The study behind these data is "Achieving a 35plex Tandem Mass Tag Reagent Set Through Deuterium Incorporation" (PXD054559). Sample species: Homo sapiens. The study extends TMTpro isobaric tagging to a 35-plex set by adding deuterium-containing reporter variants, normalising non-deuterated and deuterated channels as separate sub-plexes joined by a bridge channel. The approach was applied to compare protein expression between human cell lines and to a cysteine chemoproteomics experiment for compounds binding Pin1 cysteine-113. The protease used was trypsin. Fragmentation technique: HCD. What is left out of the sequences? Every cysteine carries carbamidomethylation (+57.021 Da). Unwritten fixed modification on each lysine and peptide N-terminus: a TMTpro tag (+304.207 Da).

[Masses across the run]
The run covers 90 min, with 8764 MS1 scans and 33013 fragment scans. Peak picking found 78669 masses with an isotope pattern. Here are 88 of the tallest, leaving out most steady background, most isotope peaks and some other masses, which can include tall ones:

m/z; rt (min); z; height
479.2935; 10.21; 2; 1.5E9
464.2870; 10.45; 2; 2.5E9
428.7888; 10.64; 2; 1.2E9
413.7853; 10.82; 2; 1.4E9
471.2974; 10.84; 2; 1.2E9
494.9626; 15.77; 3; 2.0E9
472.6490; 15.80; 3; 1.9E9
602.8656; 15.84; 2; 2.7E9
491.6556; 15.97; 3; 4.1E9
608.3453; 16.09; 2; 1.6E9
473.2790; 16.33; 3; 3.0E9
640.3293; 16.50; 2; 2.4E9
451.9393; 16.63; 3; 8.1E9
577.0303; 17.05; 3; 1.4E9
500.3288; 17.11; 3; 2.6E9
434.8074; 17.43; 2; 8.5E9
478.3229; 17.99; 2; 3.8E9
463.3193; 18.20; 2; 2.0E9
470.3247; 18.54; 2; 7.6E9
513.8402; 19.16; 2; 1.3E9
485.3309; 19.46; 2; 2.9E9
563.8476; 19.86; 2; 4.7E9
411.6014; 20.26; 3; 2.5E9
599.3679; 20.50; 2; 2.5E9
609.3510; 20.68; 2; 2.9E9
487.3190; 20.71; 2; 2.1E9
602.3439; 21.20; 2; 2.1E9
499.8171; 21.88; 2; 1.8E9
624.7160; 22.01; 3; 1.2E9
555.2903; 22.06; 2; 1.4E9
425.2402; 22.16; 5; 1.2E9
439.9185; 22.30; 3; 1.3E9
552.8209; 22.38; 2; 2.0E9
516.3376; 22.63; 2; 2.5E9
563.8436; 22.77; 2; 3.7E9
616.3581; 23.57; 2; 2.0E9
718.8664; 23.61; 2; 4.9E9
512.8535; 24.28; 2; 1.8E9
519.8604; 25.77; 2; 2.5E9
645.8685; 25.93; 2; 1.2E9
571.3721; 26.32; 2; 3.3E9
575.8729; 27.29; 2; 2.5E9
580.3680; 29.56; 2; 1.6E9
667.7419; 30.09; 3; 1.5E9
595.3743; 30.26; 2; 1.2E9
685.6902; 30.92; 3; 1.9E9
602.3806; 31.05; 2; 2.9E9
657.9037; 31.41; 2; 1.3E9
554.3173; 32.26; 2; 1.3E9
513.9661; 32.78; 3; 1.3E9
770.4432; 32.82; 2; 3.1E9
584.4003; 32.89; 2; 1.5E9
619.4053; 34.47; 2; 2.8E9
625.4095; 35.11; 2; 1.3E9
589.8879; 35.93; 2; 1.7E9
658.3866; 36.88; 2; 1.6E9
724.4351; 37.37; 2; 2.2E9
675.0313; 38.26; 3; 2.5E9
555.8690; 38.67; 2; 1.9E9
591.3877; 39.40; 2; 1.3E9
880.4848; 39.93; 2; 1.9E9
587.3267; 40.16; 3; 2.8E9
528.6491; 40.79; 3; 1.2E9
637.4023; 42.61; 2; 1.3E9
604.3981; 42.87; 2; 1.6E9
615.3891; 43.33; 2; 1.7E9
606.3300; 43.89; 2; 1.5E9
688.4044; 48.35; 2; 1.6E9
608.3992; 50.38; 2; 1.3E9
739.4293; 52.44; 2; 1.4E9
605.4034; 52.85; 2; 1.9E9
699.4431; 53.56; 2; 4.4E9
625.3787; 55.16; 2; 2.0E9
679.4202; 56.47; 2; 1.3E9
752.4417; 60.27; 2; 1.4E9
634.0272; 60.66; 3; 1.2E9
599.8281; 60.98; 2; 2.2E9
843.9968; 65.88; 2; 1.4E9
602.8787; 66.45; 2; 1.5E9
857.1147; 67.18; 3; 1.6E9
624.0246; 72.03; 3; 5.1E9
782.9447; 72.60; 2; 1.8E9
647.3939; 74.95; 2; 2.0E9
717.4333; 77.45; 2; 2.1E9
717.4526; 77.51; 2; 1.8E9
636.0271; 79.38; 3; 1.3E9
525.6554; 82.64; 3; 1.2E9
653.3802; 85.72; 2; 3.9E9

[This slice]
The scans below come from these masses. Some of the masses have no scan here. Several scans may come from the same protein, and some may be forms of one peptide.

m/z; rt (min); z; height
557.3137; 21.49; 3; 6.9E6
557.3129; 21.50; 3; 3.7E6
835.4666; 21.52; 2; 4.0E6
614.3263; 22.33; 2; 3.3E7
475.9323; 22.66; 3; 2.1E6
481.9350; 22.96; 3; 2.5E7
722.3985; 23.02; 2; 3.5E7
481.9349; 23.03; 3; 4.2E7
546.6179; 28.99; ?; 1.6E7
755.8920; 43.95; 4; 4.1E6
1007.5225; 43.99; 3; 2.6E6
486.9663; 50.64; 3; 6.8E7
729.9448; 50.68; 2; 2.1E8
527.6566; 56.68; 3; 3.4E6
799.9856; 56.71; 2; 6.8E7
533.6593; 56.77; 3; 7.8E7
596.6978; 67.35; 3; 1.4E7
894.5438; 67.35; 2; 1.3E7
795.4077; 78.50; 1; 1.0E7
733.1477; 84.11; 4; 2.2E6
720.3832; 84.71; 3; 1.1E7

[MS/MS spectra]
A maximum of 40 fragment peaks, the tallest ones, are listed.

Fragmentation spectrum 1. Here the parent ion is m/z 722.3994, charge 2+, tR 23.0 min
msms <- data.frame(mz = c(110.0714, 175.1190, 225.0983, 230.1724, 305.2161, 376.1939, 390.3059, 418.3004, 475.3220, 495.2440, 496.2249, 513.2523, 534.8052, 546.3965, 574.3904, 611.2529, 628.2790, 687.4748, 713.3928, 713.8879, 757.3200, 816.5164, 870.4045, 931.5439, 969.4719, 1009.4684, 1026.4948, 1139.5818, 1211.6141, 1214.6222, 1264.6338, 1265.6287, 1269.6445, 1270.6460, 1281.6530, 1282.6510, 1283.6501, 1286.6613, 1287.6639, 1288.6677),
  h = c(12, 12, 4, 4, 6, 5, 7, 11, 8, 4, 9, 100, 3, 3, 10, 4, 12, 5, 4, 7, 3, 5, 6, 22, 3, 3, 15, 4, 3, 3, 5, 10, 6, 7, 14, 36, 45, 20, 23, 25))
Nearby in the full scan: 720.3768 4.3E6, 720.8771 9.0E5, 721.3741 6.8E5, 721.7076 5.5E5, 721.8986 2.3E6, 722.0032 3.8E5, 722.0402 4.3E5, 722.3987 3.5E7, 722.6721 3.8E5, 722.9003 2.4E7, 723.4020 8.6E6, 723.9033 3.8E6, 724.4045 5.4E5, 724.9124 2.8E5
Assignment: LGVIEDHSNR (prob. 0.99)
From: Endoplasmin (HSP90B1, P14625) (or a close relative)
Labelled peaks: 175.1190 (y1), 376.1939 (y3), 513.2523 (y4), 628.2790 (y5), 757.3200 (y6), 870.4045 (y7), 969.4719 (y8), 1026.4948 (y9), 418.3004 (b1), 475.3220 (b2), 574.3904 (b3), 687.4748 (b4), 816.5164 (b5), 931.5439 (b6), 534.8052 (b7 2+), 495.2440 (y4-H2O), 496.2249 (y4-NH3), 611.2529 (y5-NH3), 1009.4684 (y9-NH3), 390.3059 (a1), 546.3965 (a3), 713.3928 (precursor-H2O 2+), 713.8879 (precursor-NH3 2+), 225.0983 (int. HS), 110.0714 (imm. H), 305.2161 (tag ion)

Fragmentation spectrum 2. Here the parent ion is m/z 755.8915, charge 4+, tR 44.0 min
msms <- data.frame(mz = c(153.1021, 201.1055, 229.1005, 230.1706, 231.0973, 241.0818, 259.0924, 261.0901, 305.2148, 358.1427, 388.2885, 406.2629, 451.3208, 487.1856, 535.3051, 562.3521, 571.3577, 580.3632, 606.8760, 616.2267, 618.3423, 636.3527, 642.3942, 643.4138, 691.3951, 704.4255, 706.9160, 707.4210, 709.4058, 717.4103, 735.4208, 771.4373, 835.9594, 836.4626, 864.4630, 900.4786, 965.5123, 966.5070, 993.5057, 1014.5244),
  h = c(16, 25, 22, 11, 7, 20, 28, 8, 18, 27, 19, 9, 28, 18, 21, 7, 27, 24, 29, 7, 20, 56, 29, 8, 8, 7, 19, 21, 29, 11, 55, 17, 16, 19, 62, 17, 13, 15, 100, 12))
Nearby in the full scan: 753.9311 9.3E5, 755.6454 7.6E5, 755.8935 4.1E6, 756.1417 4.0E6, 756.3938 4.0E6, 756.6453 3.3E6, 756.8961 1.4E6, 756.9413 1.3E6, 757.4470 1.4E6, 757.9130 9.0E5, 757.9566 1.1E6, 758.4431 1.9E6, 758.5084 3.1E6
Assignment: TETVEEPMEEEEAAKEEK (prob. 0.99)
From: Endoplasmin (HSP90B1, P14625)
Labelled peaks: 451.3208 (y1), 580.3632 (y2), 709.4058 (y3), 571.3577 (y4 2+), 606.8760 (y5 2+), 642.3942 (y6 2+), 706.9160 (y7 2+), 771.4373 (y8 2+), 835.9594 (y9 2+), 900.4786 (y10 2+), 1014.5244 (y12 2+), 406.2629 (b1), 535.3051 (b2), 636.3527 (b3), 735.4208 (b4), 864.4630 (b5), 993.5057 (b6), 562.3521 (y2-H2O), 691.3951 (y3-H2O), 618.3423 (b3-H2O), 717.4103 (b4-H2O), 707.4210 (a4), 965.5123 (a6), 201.1055 (int. PM-CO), 229.1005 (int. PM), 231.0973 (int. ET), 241.0818 (int. EE-H2O), 259.0924 (int. EE), 261.0901 (int. ME), 358.1427 (int. EPM), 487.1856 (int. EEPM), 616.2267 (int. PMEEE), 704.4255 (int. EAAK), 305.2148 (tag ion), 836.4626 (y9 2+ M+1), 966.5070 (a6 M+1)

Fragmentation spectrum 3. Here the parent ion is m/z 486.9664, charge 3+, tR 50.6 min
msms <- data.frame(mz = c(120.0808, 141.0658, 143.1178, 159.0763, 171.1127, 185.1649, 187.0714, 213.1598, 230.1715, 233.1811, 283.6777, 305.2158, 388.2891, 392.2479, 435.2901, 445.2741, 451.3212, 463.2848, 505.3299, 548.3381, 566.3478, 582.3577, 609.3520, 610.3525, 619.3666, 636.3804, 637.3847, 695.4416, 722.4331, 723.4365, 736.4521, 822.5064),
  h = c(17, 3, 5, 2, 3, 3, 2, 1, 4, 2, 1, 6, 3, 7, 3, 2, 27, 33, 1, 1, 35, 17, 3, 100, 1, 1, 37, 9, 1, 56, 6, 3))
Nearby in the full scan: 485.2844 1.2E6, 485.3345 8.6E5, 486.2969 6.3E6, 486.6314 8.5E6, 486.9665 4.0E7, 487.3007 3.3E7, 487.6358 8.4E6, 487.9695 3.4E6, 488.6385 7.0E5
Assignment: SAFLVADK (prob. 0.99)
From: Endoplasmin (HSP90B1, P14625)
Labelled peaks: 451.3212 (y1), 566.3478 (y2), 283.6777 (y2 2+), 637.3847 (y3), 736.4521 (y4), 392.2479 (b1), 463.2848 (b2), 610.3525 (b3), 723.4365 (b4), 822.5064 (b5), 548.3381 (y2-H2O), 445.2741 (b2-H2O), 435.2901 (a2), 582.3577 (a3), 695.4416 (a4), 143.1178 (int. VA-CO), 159.0763 (int. AD-CO), 171.1127 (int. VA), 185.1649 (int. LV-CO), 187.0714 (int. AD), 213.1598 (int. LV), 120.0808 (imm. F), 305.2158 (tag ion)

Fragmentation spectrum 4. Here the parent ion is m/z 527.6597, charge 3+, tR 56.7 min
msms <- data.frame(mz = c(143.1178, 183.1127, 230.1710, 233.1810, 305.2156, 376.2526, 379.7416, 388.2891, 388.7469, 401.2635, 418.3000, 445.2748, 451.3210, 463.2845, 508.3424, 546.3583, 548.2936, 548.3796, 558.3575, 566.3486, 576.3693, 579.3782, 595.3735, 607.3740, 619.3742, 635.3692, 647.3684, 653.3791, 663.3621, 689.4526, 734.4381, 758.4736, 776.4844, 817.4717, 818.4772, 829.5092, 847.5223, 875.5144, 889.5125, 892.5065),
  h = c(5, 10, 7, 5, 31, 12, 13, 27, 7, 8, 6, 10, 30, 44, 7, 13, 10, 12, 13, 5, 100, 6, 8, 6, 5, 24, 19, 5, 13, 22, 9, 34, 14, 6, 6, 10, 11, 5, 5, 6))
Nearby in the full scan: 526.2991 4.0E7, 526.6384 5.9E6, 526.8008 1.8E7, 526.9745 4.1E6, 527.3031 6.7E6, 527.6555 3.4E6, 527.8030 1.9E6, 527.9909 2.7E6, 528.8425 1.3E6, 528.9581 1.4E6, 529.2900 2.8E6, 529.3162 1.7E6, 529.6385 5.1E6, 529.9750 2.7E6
Assignment: ASLISAVS[Dehydrated]DK (prob. 0.85)
From: Tumor susceptibility gene 101 protein (TSG101, Q99816)
Labelled peaks: 451.3210 (y1), 566.3486 (y2), 635.3692 (y3), 734.4381 (y4), 892.5065 (y6), 376.2526 (b1), 463.2845 (b2), 576.3693 (b3), 689.4526 (b4), 776.4844 (b5), 847.5223 (b6), 445.2748 (b2-H2O), 558.3575 (b3-H2O), 758.4736 (b5-H2O), 829.5092 (b6-H2O), 305.2156 (tag ion)

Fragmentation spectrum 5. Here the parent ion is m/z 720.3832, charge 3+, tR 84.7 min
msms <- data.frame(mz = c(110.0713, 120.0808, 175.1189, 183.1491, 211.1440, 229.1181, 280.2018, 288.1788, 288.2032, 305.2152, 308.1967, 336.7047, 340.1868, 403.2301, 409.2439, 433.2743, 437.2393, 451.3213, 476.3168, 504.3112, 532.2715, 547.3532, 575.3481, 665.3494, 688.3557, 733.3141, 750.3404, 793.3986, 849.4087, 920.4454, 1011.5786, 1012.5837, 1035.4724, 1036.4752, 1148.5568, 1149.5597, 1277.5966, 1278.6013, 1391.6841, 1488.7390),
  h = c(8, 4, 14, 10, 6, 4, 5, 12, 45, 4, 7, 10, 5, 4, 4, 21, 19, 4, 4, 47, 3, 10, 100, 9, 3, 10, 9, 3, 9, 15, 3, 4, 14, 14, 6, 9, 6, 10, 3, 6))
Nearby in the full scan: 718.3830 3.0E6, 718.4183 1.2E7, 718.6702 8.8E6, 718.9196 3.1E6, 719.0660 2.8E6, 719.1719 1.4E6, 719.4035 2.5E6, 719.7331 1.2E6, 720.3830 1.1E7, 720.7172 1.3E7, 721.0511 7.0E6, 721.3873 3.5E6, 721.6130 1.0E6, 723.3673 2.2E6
Assignment: QAAPPIELDAVW[Dioxidation]EDIR (prob. 0.90)
From: Pre-mRNA-processing factor 40 homolog A (PRPF40A, O75400)
Labelled peaks: 175.1189 (y1), 288.2032 (y2), 403.2301 (y3), 532.2715 (y4), 750.3404 (y5), 849.4087 (y6), 920.4454 (y7), 1035.4724 (y8), 1148.5568 (y9), 1277.5966 (y10), 433.2743 (b1), 504.3112 (b2), 575.3481 (b3), 1011.5786 (b7), 733.3141 (y5-NH3), 476.3168 (a2), 547.3532 (a3), 183.1491 (int. PI-CO), 211.1440 (int. PI), 229.1181 (int. LD), 308.1967 (int. PPI), 340.1868 (int. PIE), 437.2393 (int. PPIE), 665.3494 (int. PPIELD), 305.2152 (tag ion), 1012.5837 (b7 M+1), 1036.4752 (y8 M+1), 1149.5597 (y9 M+1)

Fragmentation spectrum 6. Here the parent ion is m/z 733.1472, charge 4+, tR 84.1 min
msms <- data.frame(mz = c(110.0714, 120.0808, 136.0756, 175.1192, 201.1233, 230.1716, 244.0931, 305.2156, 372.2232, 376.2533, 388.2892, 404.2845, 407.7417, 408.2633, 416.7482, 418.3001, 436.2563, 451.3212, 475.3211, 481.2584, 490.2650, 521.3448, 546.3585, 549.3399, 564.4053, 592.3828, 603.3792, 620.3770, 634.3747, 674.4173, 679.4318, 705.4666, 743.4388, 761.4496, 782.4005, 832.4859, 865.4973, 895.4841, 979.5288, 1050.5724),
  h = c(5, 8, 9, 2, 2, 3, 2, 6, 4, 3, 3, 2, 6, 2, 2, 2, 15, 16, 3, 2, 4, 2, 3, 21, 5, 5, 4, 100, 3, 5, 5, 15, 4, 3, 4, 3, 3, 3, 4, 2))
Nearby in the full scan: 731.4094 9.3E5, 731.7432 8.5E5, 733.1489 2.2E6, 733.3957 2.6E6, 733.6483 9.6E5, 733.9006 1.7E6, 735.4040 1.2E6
Assignment: AVAGASAM[Oxidation]FAGLQDLGVANGEDLK (prob. 0.99)
From: Isoform 2 of Negative elongation factor B (NELFB, Q8WX92-2)
Labelled peaks: 451.3212 (y1), 564.4053 (y2), 679.4318 (y3), 865.4973 (y5), 1050.5724 (y7), 376.2533 (b1), 475.3211 (b2), 546.3585 (b3), 603.3792 (b4), 674.4173 (b5), 761.4496 (b6), 832.4859 (b7), 979.5288 (b8), 743.4388 (b6-H2O), 120.0808 (imm. F), 305.2156 (tag ion)

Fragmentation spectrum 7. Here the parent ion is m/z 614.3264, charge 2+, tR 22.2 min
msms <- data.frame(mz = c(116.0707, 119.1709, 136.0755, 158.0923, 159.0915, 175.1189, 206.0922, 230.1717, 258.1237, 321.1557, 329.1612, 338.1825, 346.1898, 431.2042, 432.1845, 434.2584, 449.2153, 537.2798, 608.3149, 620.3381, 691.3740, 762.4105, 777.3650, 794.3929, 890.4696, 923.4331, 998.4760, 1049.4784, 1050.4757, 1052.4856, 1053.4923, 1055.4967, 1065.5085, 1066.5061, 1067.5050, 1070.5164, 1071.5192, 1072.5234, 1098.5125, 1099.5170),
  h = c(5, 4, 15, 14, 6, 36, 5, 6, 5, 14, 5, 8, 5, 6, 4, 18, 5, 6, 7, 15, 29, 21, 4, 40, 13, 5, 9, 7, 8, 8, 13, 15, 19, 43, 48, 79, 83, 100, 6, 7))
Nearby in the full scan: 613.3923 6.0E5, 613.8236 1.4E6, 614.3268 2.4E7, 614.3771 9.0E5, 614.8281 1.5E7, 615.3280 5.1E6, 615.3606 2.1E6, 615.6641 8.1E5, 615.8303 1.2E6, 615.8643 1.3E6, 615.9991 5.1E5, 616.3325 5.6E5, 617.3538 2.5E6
Assignment: EWAAQYR (prob. 0.99)
From: Melanoma-associated antigen D2 (MAGED2, Q9UNF1)
Labelled peaks: 175.1189 (y1), 338.1825 (y2), 537.2798 (y4), 608.3149 (y5), 794.3929 (y6), 434.2584 (b1), 620.3381 (b2), 691.3740 (b3), 762.4105 (b4), 890.4696 (b5), 158.0923 (y1-NH3), 321.1557 (y2-NH3), 449.2153 (y3-NH3), 777.3650 (y6-NH3), 329.1612 (int. WAA), 136.0755 (imm. Y), 159.0915 (imm. W)

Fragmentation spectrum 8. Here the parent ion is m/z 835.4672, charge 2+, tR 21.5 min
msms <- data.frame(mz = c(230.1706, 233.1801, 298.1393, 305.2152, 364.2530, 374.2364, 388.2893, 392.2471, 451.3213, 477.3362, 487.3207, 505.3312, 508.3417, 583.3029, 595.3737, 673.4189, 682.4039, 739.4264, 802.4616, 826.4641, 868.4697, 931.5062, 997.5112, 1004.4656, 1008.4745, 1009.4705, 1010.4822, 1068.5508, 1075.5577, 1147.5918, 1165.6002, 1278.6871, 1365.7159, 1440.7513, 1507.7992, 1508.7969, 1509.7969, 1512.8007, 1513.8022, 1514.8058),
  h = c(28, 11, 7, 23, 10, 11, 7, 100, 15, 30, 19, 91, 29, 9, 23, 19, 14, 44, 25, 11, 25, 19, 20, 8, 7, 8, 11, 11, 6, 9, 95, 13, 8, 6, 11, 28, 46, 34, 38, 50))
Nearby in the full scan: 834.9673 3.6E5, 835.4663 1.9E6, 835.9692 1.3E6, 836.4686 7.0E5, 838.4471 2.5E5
Assignment: SLPAEEGSSGK (prob. 0.99)
From: G patch domain-containing protein 8 (GPATCH8, Q9UKJ3)
Labelled peaks: 451.3213 (y1), 508.3417 (y2), 595.3737 (y3), 682.4039 (y4), 739.4264 (y5), 868.4697 (y6), 997.5112 (y7), 1068.5508 (y8), 1165.6002 (y9), 583.3029 (y9 2+), 1278.6871 (y10), 392.2471 (b1), 505.3312 (b2), 673.4189 (b4), 802.4616 (b5), 931.5062 (b6), 1075.5577 (b8), 1147.5918 (y9-H2O), 487.3207 (b2-H2O), 364.2530 (a1), 477.3362 (a2), 826.4641 (precursor-H2O 2+), 298.1393 (int. PAE), 305.2152 (tag ion)

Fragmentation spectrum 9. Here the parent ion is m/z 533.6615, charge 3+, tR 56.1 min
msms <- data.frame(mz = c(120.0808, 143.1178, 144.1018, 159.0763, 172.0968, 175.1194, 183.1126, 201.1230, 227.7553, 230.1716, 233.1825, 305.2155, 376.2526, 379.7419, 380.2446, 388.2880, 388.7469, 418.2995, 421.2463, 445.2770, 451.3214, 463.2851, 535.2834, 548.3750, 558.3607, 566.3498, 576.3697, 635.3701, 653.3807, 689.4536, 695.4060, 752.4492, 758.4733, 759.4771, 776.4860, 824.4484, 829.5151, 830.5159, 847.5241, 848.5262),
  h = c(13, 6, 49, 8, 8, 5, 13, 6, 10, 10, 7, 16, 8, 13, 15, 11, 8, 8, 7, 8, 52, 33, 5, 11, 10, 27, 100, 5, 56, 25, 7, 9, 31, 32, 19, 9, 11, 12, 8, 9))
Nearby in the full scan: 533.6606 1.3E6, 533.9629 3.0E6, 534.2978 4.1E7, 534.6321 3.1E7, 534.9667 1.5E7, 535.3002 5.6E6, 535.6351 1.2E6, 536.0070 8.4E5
Compared with scan 4, this peptide measures about 18.01 Da heavier. The peaks in common include that scan's b1, b2, b3, b4, b5, b6, y1 and y2. Moved by the same mass: that scan's y3 to 653.3807, y4 to 752.4492.
Assignment: ASLISAVSDK (prob. 0.99)
From: Tumor susceptibility gene 101 protein (TSG101, Q99816)
Labelled peaks: 451.3214 (y1), 566.3498 (y2), 653.3807 (y3), 752.4492 (y4), 376.2526 (b1), 463.2851 (b2), 576.3697 (b3), 689.4536 (b4), 776.4860 (b5), 847.5241 (b6), 635.3701 (y3-H2O), 445.2770 (b2-H2O), 558.3607 (b3-H2O), 758.4733 (b5-H2O), 829.5151 (b6-H2O), 548.3750 (a3), 159.0763 (int. SA), 183.1126 (int. SL-H2O), 201.1230 (int. SL), 305.2155 (tag ion), 830.5159 (b6-H2O M+1)

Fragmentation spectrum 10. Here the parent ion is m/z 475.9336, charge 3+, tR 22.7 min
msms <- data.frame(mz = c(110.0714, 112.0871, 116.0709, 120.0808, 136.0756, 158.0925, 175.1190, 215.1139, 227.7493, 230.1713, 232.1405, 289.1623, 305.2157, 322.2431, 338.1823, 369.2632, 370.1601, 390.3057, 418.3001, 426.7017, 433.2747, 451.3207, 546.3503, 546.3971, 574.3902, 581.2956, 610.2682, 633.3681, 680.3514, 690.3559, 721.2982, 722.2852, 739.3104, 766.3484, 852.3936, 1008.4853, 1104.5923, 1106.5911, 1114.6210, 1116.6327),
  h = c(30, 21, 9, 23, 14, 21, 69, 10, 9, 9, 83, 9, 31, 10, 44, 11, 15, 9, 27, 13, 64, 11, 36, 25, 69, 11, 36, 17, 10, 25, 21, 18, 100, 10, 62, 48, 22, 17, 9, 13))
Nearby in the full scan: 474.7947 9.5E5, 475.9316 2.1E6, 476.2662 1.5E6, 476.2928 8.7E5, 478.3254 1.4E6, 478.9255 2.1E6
Compared with scan 1, the neutral mass is about 18.01 Da lighter. Recurring here: that scan's b1, b3 and y1. Moved by the same mass: scan 1's y5 to 610.2682, y6 to 739.3104, y7 to 852.3936, y9 to 1008.4853.
Assignment: LGVIEDHS[Dehydrated]NR (prob. 0.50); alternatively LGVIED[Dehydrated]HSNR (prob. 0.35)
From: Endoplasmin (HSP90B1, P14625) (or a close relative)
Labelled peaks (first sequence): 175.1190 (y1), 289.1623 (y2), 610.2682 (y5), 739.3104 (y6), 370.1601 (y6 2+), 852.3936 (y7), 426.7017 (y7 2+), 1008.4853 (y9), 418.3001 (b1), 574.3902 (b3), 158.0925 (y1-NH3), 721.2982 (y6-H2O), 722.2852 (y6-NH3), 390.3057 (a1), 546.3971 (a3), 110.0714 (imm. H), 112.0871 (imm. R-NH3), 305.2157 (tag ion)

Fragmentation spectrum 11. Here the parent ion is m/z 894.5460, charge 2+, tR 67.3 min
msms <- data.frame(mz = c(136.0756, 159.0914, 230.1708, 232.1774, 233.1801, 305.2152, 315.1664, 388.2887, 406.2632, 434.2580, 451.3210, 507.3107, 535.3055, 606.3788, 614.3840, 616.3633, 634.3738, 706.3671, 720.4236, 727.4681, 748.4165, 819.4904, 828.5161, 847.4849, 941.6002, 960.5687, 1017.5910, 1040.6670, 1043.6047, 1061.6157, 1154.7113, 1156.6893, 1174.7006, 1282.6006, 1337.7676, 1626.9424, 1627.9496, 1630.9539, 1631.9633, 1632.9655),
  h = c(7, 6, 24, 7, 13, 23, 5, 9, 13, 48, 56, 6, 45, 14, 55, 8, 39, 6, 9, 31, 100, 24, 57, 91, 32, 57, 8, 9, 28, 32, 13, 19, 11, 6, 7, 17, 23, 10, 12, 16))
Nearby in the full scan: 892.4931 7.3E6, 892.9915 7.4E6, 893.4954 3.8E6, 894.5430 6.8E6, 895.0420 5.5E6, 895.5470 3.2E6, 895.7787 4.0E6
Assignment: ETVNVITLYK (prob. 0.99)
From: Tumor susceptibility gene 101 protein (TSG101, Q99816)
Labelled peaks: 451.3210 (y1), 614.3840 (y2), 727.4681 (y3), 828.5161 (y4), 941.6002 (y5), 1040.6670 (y6), 1154.7113 (y7), 434.2580 (b1), 535.3055 (b2), 634.3738 (b3), 748.4165 (b4), 847.4849 (b5), 960.5687 (b6), 1061.6157 (b7), 1174.7006 (b8), 1337.7676 (b9), 616.3633 (b3-H2O), 1043.6047 (b7-H2O), 1156.6893 (b8-H2O), 406.2632 (a1), 507.3107 (a2), 606.3788 (a3), 720.4236 (a4), 819.4904 (a5), 315.1664 (int. TVN), 136.0756 (imm. Y), 305.2152 (tag ion)

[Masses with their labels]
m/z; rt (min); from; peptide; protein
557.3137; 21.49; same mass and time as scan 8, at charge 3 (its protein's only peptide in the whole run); SLPAEEGSSGK; GPATCH8 (rests on one peptide)
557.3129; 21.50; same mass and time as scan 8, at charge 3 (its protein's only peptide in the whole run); SLPAEEGSSGK; GPATCH8 (rests on one peptide)
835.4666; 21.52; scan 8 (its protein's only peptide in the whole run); SLPAEEGSSGK; GPATCH8 (rests on one peptide)
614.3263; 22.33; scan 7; EWAAQYR; MAGED2
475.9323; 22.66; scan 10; LGVIEDHS[Dehydrated]NR (site uncertain); HSP90B1 (or a close relative)
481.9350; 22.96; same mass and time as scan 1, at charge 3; LGVIEDHSNR; HSP90B1 (or a close relative)
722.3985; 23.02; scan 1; LGVIEDHSNR; HSP90B1 (or a close relative)
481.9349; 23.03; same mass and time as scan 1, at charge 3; LGVIEDHSNR; HSP90B1 (or a close relative)
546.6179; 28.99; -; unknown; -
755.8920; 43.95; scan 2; TETVEEPMEEEEAAKEEK; HSP90B1
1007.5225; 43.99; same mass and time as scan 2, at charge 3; TETVEEPMEEEEAAKEEK; HSP90B1
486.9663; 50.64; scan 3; SAFLVADK; HSP90B1
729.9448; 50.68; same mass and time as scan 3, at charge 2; SAFLVADK; HSP90B1
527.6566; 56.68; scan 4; ASLISAVS[Dehydrated]DK; TSG101
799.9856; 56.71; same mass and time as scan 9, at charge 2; ASLISAVSDK; TSG101
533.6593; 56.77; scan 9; ASLISAVSDK; TSG101
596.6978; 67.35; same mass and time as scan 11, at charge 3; ETVNVITLYK; TSG101
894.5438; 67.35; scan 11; ETVNVITLYK; TSG101
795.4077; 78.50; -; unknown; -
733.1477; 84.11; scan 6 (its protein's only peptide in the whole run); AVAGASAM[Oxidation]FAGLQDLGVANGEDLK; NELFB (rests on one peptide)
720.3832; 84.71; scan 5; QAAPPIELDAVW[Dioxidation]EDIR; PRPF40A

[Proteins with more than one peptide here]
- Scans 1, 2, 3 and 10: 3 peptides of Endoplasmin (HSP90B1, P14625). These scans cover residues 201-208, 286-303 and 494-503 of its 803 residues. 1 of the peptides could also come from a close relative.
- Scans 4, 9 and 11: 2 peptides of Tumor susceptibility gene 101 protein (TSG101, Q99816). These scans cover residues 24-33 and 228-237 of its 390 residues.